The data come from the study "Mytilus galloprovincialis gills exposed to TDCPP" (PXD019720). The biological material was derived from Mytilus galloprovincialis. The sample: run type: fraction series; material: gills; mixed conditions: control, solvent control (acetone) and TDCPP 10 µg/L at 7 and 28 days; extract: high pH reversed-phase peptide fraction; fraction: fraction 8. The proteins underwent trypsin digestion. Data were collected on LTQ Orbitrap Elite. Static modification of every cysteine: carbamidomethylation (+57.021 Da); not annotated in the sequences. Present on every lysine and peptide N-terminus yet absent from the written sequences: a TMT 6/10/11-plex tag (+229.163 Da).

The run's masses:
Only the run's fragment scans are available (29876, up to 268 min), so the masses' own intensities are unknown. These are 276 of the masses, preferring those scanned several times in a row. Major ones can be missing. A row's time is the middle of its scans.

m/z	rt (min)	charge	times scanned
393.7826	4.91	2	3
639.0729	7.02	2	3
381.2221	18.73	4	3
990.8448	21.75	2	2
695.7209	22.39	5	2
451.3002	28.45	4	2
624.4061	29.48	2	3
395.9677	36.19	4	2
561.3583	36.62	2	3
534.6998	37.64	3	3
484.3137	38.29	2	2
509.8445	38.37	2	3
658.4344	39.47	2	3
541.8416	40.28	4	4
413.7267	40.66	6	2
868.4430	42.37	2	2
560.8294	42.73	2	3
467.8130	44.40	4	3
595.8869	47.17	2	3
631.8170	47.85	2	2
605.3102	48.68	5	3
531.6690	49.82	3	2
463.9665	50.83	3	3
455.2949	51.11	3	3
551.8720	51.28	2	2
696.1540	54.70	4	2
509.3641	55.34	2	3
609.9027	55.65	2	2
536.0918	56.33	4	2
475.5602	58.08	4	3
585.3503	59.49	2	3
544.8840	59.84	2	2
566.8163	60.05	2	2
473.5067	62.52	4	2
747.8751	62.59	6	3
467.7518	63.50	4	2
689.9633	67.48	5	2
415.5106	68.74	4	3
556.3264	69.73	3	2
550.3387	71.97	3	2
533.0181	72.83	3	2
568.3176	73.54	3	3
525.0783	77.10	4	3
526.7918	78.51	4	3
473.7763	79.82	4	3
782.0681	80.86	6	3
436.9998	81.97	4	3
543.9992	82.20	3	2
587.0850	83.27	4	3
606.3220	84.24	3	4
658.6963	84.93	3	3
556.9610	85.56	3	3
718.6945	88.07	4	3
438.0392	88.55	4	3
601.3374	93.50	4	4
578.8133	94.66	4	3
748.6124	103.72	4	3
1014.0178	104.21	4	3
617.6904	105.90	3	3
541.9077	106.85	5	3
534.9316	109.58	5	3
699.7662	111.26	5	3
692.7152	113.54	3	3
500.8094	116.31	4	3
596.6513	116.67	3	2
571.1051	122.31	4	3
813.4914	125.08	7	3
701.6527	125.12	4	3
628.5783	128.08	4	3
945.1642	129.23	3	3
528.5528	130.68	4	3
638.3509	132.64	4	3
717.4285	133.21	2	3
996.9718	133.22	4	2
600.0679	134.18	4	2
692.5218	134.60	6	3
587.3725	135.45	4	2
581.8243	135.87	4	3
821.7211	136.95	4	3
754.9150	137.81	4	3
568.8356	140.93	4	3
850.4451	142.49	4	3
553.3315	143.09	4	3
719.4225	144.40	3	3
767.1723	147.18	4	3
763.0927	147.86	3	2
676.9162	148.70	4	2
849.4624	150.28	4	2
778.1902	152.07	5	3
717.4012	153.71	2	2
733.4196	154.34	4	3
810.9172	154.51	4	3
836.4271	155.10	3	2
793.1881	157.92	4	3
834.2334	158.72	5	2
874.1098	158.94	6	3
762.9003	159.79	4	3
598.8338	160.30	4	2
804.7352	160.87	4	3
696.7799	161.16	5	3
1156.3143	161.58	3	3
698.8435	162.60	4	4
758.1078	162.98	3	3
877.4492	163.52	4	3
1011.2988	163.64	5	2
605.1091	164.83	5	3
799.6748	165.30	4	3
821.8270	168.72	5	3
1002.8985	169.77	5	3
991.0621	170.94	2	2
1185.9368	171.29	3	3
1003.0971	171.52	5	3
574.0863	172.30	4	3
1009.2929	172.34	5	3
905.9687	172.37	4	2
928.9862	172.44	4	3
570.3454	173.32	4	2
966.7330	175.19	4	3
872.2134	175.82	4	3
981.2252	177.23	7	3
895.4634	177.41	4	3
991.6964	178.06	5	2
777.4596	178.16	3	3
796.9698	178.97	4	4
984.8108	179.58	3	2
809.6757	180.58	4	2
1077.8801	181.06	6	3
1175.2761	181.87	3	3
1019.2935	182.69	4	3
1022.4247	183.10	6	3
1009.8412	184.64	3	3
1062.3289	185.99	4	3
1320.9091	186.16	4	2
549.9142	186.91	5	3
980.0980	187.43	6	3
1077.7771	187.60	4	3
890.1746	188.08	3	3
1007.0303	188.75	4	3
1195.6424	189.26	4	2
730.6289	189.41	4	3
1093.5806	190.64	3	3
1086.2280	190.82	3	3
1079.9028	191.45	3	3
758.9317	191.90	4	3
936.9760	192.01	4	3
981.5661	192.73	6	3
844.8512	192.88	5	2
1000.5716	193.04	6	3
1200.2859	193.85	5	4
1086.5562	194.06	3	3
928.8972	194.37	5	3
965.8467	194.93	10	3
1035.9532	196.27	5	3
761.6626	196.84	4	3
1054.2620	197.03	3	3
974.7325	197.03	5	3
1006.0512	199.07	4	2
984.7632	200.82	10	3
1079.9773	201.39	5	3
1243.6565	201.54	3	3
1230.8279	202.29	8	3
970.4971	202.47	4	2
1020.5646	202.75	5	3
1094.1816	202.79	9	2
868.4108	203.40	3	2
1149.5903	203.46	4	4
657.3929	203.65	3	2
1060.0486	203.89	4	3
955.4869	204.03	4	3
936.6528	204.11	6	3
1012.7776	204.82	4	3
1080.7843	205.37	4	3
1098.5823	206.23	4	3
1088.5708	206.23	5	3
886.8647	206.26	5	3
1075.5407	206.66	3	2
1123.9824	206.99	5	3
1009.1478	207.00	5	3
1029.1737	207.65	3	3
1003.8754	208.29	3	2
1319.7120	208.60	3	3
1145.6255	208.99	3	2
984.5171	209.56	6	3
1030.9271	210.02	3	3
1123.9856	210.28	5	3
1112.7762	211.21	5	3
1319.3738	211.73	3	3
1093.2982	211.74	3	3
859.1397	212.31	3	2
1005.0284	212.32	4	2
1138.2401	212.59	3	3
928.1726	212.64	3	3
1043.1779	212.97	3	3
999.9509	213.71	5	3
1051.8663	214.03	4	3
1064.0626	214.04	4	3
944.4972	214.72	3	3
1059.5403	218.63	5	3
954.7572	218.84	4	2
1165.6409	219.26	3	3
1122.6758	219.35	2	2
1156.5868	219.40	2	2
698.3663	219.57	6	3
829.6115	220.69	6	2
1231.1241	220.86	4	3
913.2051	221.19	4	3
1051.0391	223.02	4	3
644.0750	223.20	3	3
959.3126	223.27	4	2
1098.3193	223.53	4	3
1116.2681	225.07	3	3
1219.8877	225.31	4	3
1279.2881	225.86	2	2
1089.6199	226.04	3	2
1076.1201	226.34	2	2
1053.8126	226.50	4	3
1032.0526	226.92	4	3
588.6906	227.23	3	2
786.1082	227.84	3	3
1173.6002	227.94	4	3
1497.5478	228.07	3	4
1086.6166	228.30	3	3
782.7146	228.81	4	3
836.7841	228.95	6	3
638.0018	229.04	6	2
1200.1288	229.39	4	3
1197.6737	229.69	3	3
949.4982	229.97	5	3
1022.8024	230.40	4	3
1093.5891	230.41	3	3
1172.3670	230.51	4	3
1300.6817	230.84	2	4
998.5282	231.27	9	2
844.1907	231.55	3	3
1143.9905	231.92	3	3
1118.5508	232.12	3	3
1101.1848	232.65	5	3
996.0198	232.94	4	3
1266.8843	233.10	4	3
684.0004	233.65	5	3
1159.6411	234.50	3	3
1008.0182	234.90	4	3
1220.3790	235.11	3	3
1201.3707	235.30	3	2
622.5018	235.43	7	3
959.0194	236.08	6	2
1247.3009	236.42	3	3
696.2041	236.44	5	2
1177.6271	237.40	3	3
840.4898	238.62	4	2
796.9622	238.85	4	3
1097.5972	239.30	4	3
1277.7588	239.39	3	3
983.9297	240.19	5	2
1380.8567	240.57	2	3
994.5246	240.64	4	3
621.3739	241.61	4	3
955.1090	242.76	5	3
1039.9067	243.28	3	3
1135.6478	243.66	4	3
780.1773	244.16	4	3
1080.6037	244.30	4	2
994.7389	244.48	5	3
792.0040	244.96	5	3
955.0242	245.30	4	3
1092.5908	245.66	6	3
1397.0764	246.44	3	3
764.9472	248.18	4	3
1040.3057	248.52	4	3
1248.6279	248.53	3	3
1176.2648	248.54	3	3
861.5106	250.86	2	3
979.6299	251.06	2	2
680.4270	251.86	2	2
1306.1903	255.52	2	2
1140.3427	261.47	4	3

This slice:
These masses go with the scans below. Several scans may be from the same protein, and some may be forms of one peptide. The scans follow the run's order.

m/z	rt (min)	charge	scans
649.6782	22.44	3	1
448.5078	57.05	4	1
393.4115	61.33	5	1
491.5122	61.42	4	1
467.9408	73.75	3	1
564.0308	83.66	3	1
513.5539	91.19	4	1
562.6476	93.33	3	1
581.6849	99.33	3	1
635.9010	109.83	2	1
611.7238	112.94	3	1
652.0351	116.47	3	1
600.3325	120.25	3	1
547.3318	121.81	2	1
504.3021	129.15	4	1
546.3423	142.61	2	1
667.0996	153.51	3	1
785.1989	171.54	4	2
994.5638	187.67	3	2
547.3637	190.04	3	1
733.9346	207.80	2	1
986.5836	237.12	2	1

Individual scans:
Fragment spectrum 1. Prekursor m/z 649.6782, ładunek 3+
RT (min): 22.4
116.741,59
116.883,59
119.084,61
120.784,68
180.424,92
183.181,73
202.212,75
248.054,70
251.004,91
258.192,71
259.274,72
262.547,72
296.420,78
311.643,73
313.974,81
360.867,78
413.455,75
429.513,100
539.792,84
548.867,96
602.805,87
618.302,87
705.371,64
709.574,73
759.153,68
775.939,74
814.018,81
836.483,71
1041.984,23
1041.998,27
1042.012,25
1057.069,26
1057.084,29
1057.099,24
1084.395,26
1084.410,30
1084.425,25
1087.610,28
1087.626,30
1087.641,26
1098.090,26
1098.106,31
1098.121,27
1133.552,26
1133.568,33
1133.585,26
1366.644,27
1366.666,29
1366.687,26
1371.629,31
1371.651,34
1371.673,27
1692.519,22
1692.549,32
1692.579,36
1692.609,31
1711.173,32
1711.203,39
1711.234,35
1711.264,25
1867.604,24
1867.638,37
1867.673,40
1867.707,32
Top hit: none found

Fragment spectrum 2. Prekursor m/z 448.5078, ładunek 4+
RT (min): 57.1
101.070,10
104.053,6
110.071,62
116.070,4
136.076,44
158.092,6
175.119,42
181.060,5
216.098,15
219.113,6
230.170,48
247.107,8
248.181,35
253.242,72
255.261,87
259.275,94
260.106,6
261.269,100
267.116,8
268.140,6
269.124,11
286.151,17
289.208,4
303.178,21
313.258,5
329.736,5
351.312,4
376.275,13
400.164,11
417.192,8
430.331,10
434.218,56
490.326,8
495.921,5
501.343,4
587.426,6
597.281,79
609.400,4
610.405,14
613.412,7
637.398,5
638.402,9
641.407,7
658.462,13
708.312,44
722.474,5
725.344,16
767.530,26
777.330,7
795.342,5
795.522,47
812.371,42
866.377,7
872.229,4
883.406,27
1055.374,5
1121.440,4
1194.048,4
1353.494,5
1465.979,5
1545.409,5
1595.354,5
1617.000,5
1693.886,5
Top hit: KAHLASQYMQR (confidence 0.99)
From: Polyadenylate-binding protein (MGAL_10B050146, A0A8B6FFL0)
Matched peaks: {"101.07": "immonium Q", "104.05": "immonium M", "110.07": "immonium H", "136.08": "immonium Y", "158.09": "y1-NH3", "175.12": "y1", "216.10": "SQ internal", "230.17": "intact tag", "260.11": "MQ internal", "286.15": "y2-NH3", "303.18": "y2", "329.74": "b2 2+", "417.19": "y3-NH3", "434.22": "y3", "490.33": "b5 2+", "587.43": "b1", "597.28": "y4", "658.46": "b2", "708.31": "y5-NH3", "725.34": "y5", "767.53": "a3", "795.34": "y6-NH3", "795.52": "b3", "812.37": "y6", "866.38": "y7-NH3", "883.41": "y7"}

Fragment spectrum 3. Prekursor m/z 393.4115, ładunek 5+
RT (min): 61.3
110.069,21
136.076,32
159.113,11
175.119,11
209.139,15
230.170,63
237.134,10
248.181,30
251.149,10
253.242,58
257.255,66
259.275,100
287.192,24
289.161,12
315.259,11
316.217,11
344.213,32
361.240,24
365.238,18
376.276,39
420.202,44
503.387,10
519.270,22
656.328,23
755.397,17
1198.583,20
Top hit: GGQSVYHLHVHVMGGR (confidence 0.99)
From: Histidine triad (HIT) family protein (MGAL_10B094417, A0A8B6C7Q3)
Matched peaks: {"110.07": "immonium H", "136.08": "immonium Y", "175.12": "y1", "230.17": "intact tag", "287.19": "b1", "289.16": "y3", "316.22": "a2", "344.21": "b2", "420.20": "y4", "519.27": "y5", "656.33": "y6", "755.40": "y7"}

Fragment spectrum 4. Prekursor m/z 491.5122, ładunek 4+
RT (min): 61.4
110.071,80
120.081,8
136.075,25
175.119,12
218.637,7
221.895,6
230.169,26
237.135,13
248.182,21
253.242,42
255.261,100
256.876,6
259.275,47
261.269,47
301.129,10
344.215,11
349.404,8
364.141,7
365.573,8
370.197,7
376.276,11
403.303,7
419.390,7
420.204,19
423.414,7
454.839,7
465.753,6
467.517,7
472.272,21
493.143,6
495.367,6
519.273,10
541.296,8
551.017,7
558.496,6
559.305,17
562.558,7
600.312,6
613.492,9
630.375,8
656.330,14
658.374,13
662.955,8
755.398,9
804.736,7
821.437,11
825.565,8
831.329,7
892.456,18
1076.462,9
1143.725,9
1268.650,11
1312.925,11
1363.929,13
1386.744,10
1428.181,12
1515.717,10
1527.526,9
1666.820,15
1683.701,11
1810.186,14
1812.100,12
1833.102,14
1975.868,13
The same neutral mass as scan 3, in a different charge state and at about the same time. Recurring here: scan 3's b2, y1, y4, y5, y6 and y7.
Top hit: GGQSVYHLHVHVMGGR (confidence 0.99)
From: Histidine triad (HIT) family protein (MGAL_10B094417, A0A8B6C7Q3)
Matched peaks: {"110.07": "immonium H", "136.08": "immonium Y", "175.12": "y1", "230.17": "intact tag", "344.22": "b2", "420.20": "y4", "472.27": "b3", "519.27": "y5", "541.30": "b4-H2O", "559.31": "b4", "630.38": "a5", "656.33": "y6", "658.37": "b5", "755.40": "y7", "821.44": "b6", "892.46": "y8"}

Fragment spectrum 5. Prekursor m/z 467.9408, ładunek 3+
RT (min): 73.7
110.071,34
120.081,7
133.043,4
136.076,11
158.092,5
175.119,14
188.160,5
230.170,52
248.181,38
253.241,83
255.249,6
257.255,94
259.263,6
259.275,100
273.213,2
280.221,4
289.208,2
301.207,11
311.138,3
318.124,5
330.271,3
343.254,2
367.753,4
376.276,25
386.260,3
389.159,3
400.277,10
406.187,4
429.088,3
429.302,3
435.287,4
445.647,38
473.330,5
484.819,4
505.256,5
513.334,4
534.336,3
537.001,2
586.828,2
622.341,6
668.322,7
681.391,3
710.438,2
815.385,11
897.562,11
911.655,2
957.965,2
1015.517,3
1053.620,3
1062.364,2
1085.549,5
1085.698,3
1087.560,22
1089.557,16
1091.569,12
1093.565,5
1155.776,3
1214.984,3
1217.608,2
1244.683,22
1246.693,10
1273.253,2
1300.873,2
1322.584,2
Top hit: KFYVACR (confidence 0.90)
From: Golgi apparatus protein 1 (MGAL_10B091160, A0A8B6HJY5)
Matched peaks: {"120.08": "immonium F", "133.04": "immonium C(cam)", "136.08": "immonium Y", "158.09": "y1-NH3", "175.12": "y1", "230.17": "intact tag", "318.12": "y2-NH3", "367.75": "b2 2+", "389.16": "y3-NH3", "406.19": "y3", "505.26": "y4", "534.34": "b5 2+", "668.32": "y5", "815.39": "y6", "897.56": "b3"}

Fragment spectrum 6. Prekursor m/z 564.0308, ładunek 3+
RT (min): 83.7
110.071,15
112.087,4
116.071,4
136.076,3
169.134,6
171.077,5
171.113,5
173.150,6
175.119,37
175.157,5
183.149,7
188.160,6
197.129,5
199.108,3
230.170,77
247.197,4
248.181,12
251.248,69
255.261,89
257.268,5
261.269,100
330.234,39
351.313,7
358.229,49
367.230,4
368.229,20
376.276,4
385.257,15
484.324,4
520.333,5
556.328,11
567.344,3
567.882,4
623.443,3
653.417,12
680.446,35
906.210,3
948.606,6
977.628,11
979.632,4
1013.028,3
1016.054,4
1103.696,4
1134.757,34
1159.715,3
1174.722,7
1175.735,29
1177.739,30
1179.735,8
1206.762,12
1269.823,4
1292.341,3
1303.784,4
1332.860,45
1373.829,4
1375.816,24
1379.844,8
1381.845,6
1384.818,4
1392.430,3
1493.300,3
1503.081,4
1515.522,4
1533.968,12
Top hit: QPTPKPVVPIR (confidence 0.99)
From: Adenylate/nucleoside-diphosphate kinase (MGAL_10B006334, A0A8B6FU46)
Matched peaks: {"112.09": "immonium R-NH3", "175.12": "y1", "230.17": "intact tag", "330.23": "a1", "358.23": "b1", "368.23": "y3-NH3", "385.26": "y3", "484.32": "y4", "556.33": "b3", "567.88": "y8 2+", "653.42": "b8 2+", "680.45": "y6", "1134.76": "y8", "1206.76": "b7", "1332.86": "y10"}

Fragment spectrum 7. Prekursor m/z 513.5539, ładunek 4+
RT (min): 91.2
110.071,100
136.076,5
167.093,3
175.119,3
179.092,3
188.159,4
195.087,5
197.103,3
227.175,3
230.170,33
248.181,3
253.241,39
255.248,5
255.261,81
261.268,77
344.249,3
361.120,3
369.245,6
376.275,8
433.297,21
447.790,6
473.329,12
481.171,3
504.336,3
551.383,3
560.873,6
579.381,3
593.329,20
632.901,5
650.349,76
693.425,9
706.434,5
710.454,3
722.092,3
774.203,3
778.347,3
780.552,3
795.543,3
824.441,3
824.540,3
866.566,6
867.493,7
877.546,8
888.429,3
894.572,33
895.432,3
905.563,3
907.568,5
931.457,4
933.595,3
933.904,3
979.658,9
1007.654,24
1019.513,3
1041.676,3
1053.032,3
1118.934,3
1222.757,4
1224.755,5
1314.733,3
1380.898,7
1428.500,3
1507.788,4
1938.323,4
Top hit: RPLNIAIIGSHGCGK (confidence 0.99)
From: Uncharacterized protein (AM593_02236, A0A3L5TRE2)
Matched peaks: {"110.07": "immonium H", "167.09": "HG-CO internal", "195.09": "HG internal", "227.18": "II internal", "230.17": "intact tag", "376.28": "y1", "433.30": "y2", "447.79": "b6 2+", "504.34": "b7 2+", "560.87": "b8 2+", "579.38": "b3-NH3", "593.33": "y3", "632.90": "b10 2+", "650.35": "y4", "693.43": "b4-NH3", "710.45": "b4", "877.55": "b6-NH3", "894.57": "b6", "931.46": "y7", "979.66": "a7", "1007.65": "b7"}

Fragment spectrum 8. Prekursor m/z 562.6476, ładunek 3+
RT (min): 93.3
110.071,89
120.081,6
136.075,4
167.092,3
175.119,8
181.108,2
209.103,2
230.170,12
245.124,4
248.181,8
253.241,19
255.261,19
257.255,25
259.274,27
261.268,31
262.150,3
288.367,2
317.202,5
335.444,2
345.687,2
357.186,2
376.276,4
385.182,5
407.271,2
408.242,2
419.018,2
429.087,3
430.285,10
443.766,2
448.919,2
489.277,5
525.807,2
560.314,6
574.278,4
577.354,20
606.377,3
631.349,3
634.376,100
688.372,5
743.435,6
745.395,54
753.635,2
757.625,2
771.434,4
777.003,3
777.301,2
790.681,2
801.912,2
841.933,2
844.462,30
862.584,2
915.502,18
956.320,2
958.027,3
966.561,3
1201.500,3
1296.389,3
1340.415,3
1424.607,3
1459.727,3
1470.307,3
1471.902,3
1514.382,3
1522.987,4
Top hit: SLFGHAVGGAAGAVSR (confidence 0.99)
From: Vacuolar protein sorting-associated protein 13A/C (MGAL_10B034658, A0A8B6GVV3)
Matched peaks: {"110.07": "immonium H", "120.08": "immonium F", "175.12": "y1", "181.11": "HA-CO internal", "209.10": "HA internal", "230.17": "intact tag", "245.12": "y2-NH3", "262.15": "y2", "317.20": "b1", "430.29": "b2", "489.28": "y5", "560.31": "y6", "577.35": "b3", "606.38": "a4", "631.35": "y7", "634.38": "b4", "688.37": "y8", "743.44": "a5", "745.40": "y9", "771.43": "b5", "844.46": "y10", "915.50": "y11"}

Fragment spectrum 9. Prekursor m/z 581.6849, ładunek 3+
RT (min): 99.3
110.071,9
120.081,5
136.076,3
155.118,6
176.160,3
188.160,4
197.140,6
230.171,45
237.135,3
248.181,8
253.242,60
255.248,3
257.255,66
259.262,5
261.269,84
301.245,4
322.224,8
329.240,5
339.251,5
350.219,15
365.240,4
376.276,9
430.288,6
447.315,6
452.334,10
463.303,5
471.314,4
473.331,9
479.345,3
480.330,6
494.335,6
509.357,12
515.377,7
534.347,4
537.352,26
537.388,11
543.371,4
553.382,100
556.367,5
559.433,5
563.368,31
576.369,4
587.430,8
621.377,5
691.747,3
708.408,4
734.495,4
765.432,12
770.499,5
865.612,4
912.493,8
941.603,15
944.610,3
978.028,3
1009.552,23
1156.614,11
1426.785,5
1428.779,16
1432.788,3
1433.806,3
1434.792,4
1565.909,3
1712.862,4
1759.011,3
Top hit: KFPFGSSSAK (confidence 0.90)
From: Vacuolar protein sorting-associated protein 13A/C (MGAL_10B034658, A0A8B6GVV3)
Matched peaks: {"120.08": "immonium F", "230.17": "intact tag", "376.28": "y1", "430.29": "y2-NH3", "447.32": "y2", "534.35": "y3", "559.43": "a1", "587.43": "b1", "621.38": "y4", "708.41": "y5", "734.50": "b2", "765.43": "y6", "912.49": "y7", "1009.55": "y8", "1156.61": "y9"}

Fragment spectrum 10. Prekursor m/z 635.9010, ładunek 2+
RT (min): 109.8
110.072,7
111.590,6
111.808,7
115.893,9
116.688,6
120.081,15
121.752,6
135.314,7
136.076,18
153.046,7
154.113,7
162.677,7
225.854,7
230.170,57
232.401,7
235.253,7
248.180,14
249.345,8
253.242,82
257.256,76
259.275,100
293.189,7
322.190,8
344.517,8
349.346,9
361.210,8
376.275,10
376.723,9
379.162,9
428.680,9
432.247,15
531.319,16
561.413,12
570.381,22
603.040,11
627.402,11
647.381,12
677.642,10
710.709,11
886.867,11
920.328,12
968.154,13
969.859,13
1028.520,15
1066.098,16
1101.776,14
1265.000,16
Top hit: MAVIGPPK (confidence 0.85)
From: Adenylate/nucleoside-diphosphate kinase (MGAL_10B006334, A0A8B6FU46)
Matched peaks: {"230.17": "intact tag", "361.21": "b1", "376.28": "y1", "432.25": "b2", "531.32": "b3", "570.38": "y3", "627.40": "y4"}

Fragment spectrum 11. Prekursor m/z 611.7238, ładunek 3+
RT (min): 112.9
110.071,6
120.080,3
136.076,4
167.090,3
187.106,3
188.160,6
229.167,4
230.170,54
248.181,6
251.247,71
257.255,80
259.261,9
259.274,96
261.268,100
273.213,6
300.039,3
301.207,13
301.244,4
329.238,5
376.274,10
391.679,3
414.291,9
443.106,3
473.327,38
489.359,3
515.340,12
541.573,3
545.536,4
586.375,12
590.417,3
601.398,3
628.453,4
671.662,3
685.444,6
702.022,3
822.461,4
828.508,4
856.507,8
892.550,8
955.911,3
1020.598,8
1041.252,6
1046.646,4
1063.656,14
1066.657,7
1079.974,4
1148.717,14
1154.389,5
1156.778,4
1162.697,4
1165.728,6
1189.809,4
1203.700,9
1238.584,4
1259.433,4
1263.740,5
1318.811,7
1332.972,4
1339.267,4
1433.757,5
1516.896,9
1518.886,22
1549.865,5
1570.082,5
Top hit: ALTAVGNFKPK (confidence 0.99)
From: Adenylate/nucleoside-diphosphate kinase (MGAL_10B006334, A0A8B6FU46)
Matched peaks: {"120.08": "immonium F", "230.17": "intact tag", "273.21": "a1", "301.21": "b1", "376.27": "y1", "414.29": "b2", "473.33": "y2", "515.34": "b3", "586.38": "b4", "685.44": "b5", "828.51": "a7", "856.51": "b7", "1148.72": "y6", "1318.81": "y8"}

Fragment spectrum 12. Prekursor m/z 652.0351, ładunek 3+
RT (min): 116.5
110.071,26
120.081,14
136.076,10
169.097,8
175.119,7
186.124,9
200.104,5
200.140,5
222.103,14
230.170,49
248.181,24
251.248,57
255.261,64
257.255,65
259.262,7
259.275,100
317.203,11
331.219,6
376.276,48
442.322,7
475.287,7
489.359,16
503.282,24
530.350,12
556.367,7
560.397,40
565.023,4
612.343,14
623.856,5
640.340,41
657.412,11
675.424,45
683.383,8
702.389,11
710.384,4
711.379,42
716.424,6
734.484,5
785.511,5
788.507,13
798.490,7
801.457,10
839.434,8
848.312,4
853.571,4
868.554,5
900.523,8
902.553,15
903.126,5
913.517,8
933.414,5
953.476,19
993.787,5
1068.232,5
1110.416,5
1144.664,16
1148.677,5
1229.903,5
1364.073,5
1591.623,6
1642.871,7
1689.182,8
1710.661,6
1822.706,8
Top hit: SWHAQNVNIDALK (confidence 0.99)
From: Glutamate carboxypeptidase 2 (MGAL_10B071643, A0A8B6F005)
Matched peaks: {"110.07": "immonium H", "230.17": "intact tag", "317.20": "b1", "376.28": "y1", "475.29": "a2", "489.36": "y2", "503.28": "b2", "560.40": "y3", "612.34": "a3", "640.34": "b3", "657.41": "y4-H2O", "675.42": "y4", "683.38": "a4", "711.38": "b4", "788.51": "y5", "839.43": "b5", "902.55": "y6", "953.48": "b6"}

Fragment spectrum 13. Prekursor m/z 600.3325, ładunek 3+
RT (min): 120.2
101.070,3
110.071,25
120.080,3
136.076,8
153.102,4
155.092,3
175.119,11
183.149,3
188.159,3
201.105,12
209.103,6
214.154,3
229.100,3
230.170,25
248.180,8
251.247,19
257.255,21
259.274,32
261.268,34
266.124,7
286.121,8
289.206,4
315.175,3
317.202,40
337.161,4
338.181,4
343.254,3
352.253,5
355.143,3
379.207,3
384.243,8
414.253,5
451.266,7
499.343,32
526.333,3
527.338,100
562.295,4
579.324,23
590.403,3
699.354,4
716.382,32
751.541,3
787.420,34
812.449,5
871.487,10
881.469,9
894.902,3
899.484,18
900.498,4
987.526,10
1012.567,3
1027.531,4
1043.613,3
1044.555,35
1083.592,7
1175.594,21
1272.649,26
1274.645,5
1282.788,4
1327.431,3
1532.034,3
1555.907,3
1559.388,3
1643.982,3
Top hit: SPIPMGSLAHQIYR (confidence 0.99)
From: 3-hydroxyisobutyrate dehydrogenase (MGAL_10B085375, A0A8B6EHW7)
Matched peaks: {"101.07": "immonium Q", "110.07": "immonium H", "136.08": "immonium Y", "175.12": "y1", "201.11": "PM-CO internal", "209.10": "AH internal", "229.10": "PM internal", "230.17": "intact tag", "266.12": "HQ internal", "286.12": "PMG internal", "289.21": "a1", "317.20": "b1", "337.16": "AHQ internal", "338.18": "y2", "379.21": "HQI internal", "414.25": "b2", "451.27": "y3", "499.34": "a3", "527.34": "b3", "562.30": "y4-NH3", "579.32": "y4", "699.35": "y5-NH3", "716.38": "y5", "787.42": "y6", "812.45": "b6", "871.49": "a7", "881.47": "b7-H2O", "899.48": "b7", "900.50": "y7", "987.53": "y8", "1012.57": "b8", "1027.53": "y9-NH3", "1044.56": "y9", "1175.59": "y10", "1272.65": "y11"}

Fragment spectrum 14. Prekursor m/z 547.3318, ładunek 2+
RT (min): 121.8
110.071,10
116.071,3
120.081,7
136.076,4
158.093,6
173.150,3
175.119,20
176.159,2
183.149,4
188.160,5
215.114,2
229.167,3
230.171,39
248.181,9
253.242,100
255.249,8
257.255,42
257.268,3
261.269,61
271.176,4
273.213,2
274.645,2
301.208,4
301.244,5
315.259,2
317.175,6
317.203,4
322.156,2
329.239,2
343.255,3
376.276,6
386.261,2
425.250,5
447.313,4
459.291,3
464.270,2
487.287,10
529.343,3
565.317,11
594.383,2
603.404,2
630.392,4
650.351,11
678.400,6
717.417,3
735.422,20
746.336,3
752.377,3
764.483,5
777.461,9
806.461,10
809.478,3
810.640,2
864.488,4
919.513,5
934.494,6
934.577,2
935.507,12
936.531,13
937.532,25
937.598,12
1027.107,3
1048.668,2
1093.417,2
Top hit: SFTLGALR (confidence 0.99)
From: Cytochrome P450, family 2, subfamily J (MGAL_10B006431, A0A8B6BHW6)
Matched peaks: {"120.08": "immonium F", "158.09": "y1-NH3", "175.12": "y1", "230.17": "intact tag", "271.18": "y2-NH3", "317.20": "b1", "464.27": "b2", "529.34": "y5", "565.32": "b3", "630.39": "y6", "678.40": "b4", "717.42": "b5-H2O", "735.42": "b5", "777.46": "y7", "806.46": "b6"}

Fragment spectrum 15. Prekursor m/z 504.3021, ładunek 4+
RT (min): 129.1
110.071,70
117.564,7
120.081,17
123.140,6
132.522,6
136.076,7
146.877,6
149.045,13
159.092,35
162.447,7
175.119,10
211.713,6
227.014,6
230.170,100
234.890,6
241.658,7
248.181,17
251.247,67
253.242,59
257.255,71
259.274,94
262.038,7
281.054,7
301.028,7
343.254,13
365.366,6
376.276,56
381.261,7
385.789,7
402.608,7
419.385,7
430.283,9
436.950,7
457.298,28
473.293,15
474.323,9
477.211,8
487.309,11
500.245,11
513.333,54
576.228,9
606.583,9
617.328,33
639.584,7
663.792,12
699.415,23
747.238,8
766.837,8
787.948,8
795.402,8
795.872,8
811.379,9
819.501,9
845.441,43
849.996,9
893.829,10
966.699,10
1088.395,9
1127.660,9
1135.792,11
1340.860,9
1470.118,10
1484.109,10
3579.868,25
Top hit: LNCLDKIWHK (confidence 0.98)
From: Nebulin (MGAL_10B004626, A0A8B6GWS1)
Matched peaks: {"110.07": "immonium H", "159.09": "immonium W", "230.17": "intact tag", "343.25": "b1", "376.28": "y1", "457.30": "b2", "513.33": "y2", "617.33": "b3", "699.42": "y3", "845.44": "b5"}

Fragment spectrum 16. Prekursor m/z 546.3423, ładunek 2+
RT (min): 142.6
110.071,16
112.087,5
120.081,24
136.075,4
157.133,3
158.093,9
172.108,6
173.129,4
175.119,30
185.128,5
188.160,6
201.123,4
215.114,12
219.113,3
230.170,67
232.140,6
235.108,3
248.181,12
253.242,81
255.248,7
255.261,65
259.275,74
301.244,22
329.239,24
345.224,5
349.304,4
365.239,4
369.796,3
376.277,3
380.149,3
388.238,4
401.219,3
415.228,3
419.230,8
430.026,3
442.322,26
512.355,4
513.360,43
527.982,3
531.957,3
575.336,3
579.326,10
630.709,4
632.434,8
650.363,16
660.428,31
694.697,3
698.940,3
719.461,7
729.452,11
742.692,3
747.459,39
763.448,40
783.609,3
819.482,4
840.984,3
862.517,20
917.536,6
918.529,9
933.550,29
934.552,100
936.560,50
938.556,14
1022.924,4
Top hit: VLAFSLGR (confidence 0.99)
From: Cytochrome P450, family 2, subfamily J (MGAL_10B006431, A0A8B6BHW6)
Matched peaks: {"112.09": "immonium R-NH3", "120.08": "immonium F", "158.09": "y1-NH3", "175.12": "y1", "215.11": "y2-NH3", "230.17": "intact tag", "232.14": "y2", "301.24": "a1", "329.24": "b1", "345.22": "y3", "415.23": "y4-NH3", "419.23": "LAFS internal", "442.32": "b2", "513.36": "b3", "579.33": "y5", "632.43": "a4", "650.36": "y6", "660.43": "b4", "719.46": "a5", "729.45": "b5-H2O", "747.46": "b5", "763.45": "y7"}

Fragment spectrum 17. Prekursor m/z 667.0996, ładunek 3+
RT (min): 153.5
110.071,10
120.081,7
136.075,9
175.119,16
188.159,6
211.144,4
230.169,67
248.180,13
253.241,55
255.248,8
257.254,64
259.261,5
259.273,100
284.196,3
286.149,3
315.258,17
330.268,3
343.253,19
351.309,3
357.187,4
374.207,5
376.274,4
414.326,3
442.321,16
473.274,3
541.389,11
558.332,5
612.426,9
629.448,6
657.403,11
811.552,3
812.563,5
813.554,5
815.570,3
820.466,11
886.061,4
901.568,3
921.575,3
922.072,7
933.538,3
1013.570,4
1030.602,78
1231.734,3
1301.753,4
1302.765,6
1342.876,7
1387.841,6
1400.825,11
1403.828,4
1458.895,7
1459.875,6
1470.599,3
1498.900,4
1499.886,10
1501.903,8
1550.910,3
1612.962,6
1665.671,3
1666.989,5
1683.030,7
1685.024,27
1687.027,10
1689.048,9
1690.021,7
Top hit: IVVAKPLYVALAQR (confidence 0.99)
From: Polyadenylate-binding protein (MGAL_10B050146, A0A8B6FFL0)
Matched peaks: {"136.08": "immonium Y", "175.12": "y1", "230.17": "intact tag", "284.20": "VAL internal", "286.15": "y2-NH3", "315.26": "a1", "343.25": "b1", "357.19": "y3-NH3", "374.21": "PLY internal", "414.33": "a2", "442.32": "b2", "473.27": "PLYV internal", "541.39": "b3", "558.33": "y5", "612.43": "b4", "657.40": "y6", "820.47": "y7", "1013.57": "y9-NH3", "1030.60": "y9", "1342.88": "b8", "1458.90": "y11"}

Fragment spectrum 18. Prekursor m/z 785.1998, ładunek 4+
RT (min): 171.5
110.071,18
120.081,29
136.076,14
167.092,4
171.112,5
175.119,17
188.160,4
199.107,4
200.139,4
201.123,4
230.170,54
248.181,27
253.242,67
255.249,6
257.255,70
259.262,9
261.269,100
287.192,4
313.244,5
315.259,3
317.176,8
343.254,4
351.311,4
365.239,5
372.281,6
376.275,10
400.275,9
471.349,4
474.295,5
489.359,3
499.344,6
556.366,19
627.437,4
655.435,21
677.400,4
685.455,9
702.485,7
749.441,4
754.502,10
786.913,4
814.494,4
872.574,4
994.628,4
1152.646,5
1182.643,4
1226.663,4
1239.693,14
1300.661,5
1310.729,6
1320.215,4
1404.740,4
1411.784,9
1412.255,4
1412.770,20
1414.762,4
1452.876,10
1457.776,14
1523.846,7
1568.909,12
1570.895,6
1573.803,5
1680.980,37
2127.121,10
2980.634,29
Top hit: GLVGVVTRPTSGVIDFASSSFEGIKR (confidence 0.99)
From: Vacuolar protein sorting-associated protein 13A/C (MGAL_10B034658, A0A8B6GVV3)
Matched peaks: {"120.08": "immonium F", "175.12": "y1", "230.17": "intact tag", "287.19": "b1", "372.28": "a2", "400.28": "b2", "471.35": "a3", "499.34": "b3", "556.37": "b4", "627.44": "a5", "655.44": "b5", "677.40": "b12 2+", "685.46": "y4-NH3", "702.49": "y4", "754.50": "b6", "786.91": "y12 2+", "814.49": "y5-NH3", "994.63": "b8-NH3", "1152.65": "y8", "1239.69": "y9", "1310.73": "y10", "1320.22": "y23 2+", "1452.88": "b13", "1457.78": "y11", "1680.98": "b15", "2127.12": "y18"}

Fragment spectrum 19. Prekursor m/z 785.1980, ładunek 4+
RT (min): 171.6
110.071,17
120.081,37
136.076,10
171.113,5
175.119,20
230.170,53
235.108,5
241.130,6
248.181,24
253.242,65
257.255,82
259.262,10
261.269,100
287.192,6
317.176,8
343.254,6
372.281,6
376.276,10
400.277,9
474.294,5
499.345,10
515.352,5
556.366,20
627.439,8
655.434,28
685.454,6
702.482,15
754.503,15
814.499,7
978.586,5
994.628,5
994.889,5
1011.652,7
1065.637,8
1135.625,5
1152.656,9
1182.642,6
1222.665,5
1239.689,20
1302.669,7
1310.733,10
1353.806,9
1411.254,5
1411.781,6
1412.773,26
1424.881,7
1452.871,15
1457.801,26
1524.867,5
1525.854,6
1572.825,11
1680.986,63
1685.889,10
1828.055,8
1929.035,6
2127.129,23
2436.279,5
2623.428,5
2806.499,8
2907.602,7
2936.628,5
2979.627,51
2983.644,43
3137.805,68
Same precursor as scan 18 and at about the same time. Recurring here: that scan's b15, y1, y4, y8, y9, y10, y11 and y18.
Top hit: GLVGVVTRPTSGVIDFASSSFEGIKR (confidence 0.99)
From: Vacuolar protein sorting-associated protein 13A/C (MGAL_10B034658, A0A8B6GVV3)
Matched peaks: {"120.08": "immonium F", "175.12": "y1", "230.17": "intact tag", "287.19": "b1", "372.28": "a2", "400.28": "b2", "499.35": "b3", "515.35": "y2-NH3", "556.37": "b4", "627.44": "a5", "655.43": "b5", "685.45": "y4-NH3", "702.48": "y4", "754.50": "b6", "814.50": "y5-NH3", "978.59": "y6", "994.63": "b8-NH3", "1011.65": "b8", "1135.63": "y8-NH3", "1152.66": "y8", "1222.67": "y9-NH3", "1239.69": "y9", "1310.73": "y10", "1353.81": "b12", "1424.88": "a13", "1452.87": "b13", "1457.80": "y11", "1572.83": "y12", "1680.99": "b15", "1828.06": "b16", "1929.04": "y16", "2127.13": "y18", "2436.28": "b22"}

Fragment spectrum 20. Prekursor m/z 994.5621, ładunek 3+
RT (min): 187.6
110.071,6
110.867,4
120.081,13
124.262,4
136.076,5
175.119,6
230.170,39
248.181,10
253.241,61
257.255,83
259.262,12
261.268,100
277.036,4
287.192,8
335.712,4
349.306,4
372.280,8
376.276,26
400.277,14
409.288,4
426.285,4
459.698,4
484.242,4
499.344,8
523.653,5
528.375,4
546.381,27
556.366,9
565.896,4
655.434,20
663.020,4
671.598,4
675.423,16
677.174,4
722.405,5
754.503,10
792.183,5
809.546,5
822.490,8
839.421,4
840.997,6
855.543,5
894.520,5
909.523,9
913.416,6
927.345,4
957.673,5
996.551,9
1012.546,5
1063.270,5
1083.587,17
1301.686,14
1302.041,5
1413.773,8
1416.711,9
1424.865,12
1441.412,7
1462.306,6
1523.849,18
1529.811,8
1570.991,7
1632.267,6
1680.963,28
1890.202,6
Against scan 19, the neutral mass is about 156.10 Da lighter. Recurring here: that scan's b1, b2, b3, b4, b5, b6 and b15. Shifted by that mass: scan 19's b8 to 855.54 (b7 here), y4 to 546.38 (y3 here), y6 to 822.49 (y5 here), y8 to 996.55 (y7 here), y9 to 1083.59 (y8 here).
Top hit: GLVGVVTRPTSGVIDFASSSFEGIK (confidence 0.99)
From: Vacuolar protein sorting-associated protein 13A/C (MGAL_10B034658, A0A8B6GVV3)
Matched peaks: {"120.08": "immonium F", "230.17": "intact tag", "287.19": "b1", "372.28": "a2", "376.28": "y1", "400.28": "b2", "499.34": "b3", "546.38": "y3", "556.37": "b4", "655.43": "b5", "675.42": "y4", "754.50": "b6", "822.49": "y5", "841.00": "b15 2+", "855.54": "b7", "909.52": "y6", "996.55": "y7", "1083.59": "y8", "1301.69": "y10", "1416.71": "y11", "1529.81": "y12", "1680.96": "b15"}

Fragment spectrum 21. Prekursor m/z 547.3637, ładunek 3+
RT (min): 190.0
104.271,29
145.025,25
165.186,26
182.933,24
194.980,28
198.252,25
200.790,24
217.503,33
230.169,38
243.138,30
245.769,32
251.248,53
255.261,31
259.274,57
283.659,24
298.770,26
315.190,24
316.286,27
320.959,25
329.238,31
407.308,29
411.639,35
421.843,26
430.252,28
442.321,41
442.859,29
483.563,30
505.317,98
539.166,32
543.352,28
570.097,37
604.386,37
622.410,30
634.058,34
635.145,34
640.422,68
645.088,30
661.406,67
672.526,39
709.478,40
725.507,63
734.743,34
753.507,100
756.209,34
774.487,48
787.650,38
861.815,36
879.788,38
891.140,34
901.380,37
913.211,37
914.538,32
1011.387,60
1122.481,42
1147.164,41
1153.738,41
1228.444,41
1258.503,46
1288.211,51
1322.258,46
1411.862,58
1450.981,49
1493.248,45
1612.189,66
Top hit: VLPTLILGVEK (confidence 0.99)
From: EF-hand domain-containing protein (MGAL_10B057495, A0A8B6G050)
Matched peaks: {"230.17": "intact tag", "329.24": "b1", "442.32": "b2", "505.32": "y2", "604.39": "y3", "622.41": "b4-H2O", "640.42": "b4", "661.41": "y4", "725.51": "a5", "753.51": "b5", "774.49": "y5"}

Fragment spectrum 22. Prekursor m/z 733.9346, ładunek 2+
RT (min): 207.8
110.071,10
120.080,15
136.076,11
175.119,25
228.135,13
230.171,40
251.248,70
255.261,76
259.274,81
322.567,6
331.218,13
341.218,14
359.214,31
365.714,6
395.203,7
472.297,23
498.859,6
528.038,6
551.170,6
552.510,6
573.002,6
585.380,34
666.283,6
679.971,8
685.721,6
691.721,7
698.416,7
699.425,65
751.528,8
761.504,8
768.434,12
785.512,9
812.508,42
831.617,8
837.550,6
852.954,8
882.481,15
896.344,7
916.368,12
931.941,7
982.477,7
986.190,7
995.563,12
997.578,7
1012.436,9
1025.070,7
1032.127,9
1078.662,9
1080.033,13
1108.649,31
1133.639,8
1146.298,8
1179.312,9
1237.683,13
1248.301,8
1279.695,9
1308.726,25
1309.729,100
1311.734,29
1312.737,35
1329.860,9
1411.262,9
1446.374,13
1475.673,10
Top hit: ELLNIIFYGR (confidence 0.99)
From: Uncharacterized protein (AM593_02236, A0A3L5TRE2)
Matched peaks: {"120.08": "immonium F", "136.08": "immonium Y", "175.12": "y1", "230.17": "intact tag", "331.22": "a1", "341.22": "LLN internal", "359.21": "b1", "395.20": "y3", "472.30": "b2", "585.38": "b3", "699.43": "b4", "768.43": "y6", "812.51": "b5", "882.48": "y7", "995.56": "y8", "1108.65": "y9"}

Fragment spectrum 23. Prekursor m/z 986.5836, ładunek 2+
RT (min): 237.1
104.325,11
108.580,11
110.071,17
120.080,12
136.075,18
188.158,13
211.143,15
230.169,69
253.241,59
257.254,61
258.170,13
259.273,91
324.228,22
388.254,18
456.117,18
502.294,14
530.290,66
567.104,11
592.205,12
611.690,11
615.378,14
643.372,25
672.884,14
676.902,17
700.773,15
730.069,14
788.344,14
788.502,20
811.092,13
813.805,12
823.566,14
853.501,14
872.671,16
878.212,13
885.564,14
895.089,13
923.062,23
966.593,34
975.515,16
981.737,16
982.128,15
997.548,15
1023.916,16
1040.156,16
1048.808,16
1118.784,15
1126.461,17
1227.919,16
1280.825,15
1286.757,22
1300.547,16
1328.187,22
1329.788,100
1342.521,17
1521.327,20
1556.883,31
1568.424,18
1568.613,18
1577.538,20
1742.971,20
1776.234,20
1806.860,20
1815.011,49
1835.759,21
Top hit: WNLPLLLLGGGGYTIR (confidence 0.60)
From: Histone deacetylase (MGAL_10B094344, A0A8B6CG13), if the peptide is right
Matched peaks: {"136.08": "immonium Y", "230.17": "intact tag", "324.23": "LPL internal", "388.25": "a1", "502.29": "a2", "530.29": "b2", "615.38": "a3", "643.37": "b3", "853.50": "b5", "966.59": "b6", "1329.79": "y13"}

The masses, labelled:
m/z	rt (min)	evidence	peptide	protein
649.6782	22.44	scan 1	unknown	-
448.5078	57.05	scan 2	KAHLASQYMQR	Polyadenylate-binding protein (A0A8B6FFL0)
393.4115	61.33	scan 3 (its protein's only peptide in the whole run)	GGQSVYHLHVHVMGGR	Histidine triad (HIT) family protein (A0A8B6C7Q3) (rests on one peptide)
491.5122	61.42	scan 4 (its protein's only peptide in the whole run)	GGQSVYHLHVHVMGGR	Histidine triad (HIT) family protein (A0A8B6C7Q3) (rests on one peptide)
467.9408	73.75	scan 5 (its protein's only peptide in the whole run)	KFYVACR	Golgi apparatus protein 1 (A0A8B6HJY5) (rests on one peptide)
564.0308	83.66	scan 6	QPTPKPVVPIR	Adenylate/nucleoside-diphosphate kinase (A0A8B6FU46)
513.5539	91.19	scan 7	RPLNIAIIGSHGCGK	Uncharacterized protein (A0A3L5TRE2)
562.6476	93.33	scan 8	SLFGHAVGGAAGAVSR	Vacuolar protein sorting-associated protein 13A/C (A0A8B6GVV3)
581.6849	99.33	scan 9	KFPFGSSSAK	Vacuolar protein sorting-associated protein 13A/C (A0A8B6GVV3)
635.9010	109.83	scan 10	MAVIGPPK	Adenylate/nucleoside-diphosphate kinase (A0A8B6FU46)
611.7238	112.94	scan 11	ALTAVGNFKPK	Adenylate/nucleoside-diphosphate kinase (A0A8B6FU46)
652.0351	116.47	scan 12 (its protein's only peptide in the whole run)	SWHAQNVNIDALK	Glutamate carboxypeptidase 2 (A0A8B6F005) (rests on one peptide)
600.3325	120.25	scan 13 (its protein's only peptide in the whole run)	SPIPMGSLAHQIYR	3-hydroxyisobutyrate dehydrogenase (A0A8B6EHW7) (rests on one peptide)
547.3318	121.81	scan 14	SFTLGALR	Cytochrome P450, family 2, subfamily J (A0A8B6BHW6)
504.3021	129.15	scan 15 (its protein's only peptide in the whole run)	LNCLDKIWHK	Nebulin (A0A8B6GWS1) (rests on one peptide)
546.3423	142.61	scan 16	VLAFSLGR	Cytochrome P450, family 2, subfamily J (A0A8B6BHW6)
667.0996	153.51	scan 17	IVVAKPLYVALAQR	Polyadenylate-binding protein (A0A8B6FFL0)
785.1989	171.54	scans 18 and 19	GLVGVVTRPTSGVIDFASSSFEGIKR	Vacuolar protein sorting-associated protein 13A/C (A0A8B6GVV3)
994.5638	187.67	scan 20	GLVGVVTRPTSGVIDFASSSFEGIK	Vacuolar protein sorting-associated protein 13A/C (A0A8B6GVV3)
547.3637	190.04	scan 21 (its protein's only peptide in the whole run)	VLPTLILGVEK	EF-hand domain-containing protein (A0A8B6G050) (rests on one peptide)
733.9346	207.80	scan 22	ELLNIIFYGR	Uncharacterized protein (A0A3L5TRE2)
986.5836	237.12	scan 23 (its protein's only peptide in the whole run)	WNLPLLLLGGGGYTIR (uncertain)	Histone deacetylase (A0A8B6CG13), if the peptide is right (rests on one peptide)

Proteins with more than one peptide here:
- Scans 2 and 17: 2 peptides of Polyadenylate-binding protein (MGAL_10B050146, A0A8B6FFL0). These scans cover residues 420-433 and 438-448 of its 1014 residues.
- Scans 6, 10 and 11: 3 peptides of Adenylate/nucleoside-diphosphate kinase (MGAL_10B006334, A0A8B6FU46). These scans cover residues 864-882 and 1273-1283 of its 1372 residues.
- Scans 7 and 22: 2 peptides of Uncharacterized protein (AM593_02236, A0A3L5TRE2). These scans cover residues 63-77 and 156-165 of its 231 residues.
- Scans 8, 9, 18, 19 and 20: 4 peptides of Vacuolar protein sorting-associated protein 13A/C (MGAL_10B034658, A0A8B6GVV3). These scans cover residues 53-68, 146-171 and 288-297 of its 323 residues.
- Scans 14 and 16: 2 peptides of Cytochrome P450, family 2, subfamily J (MGAL_10B006431, A0A8B6BHW6). These scans cover residues 133-140 and 433-440 of its 498 residues.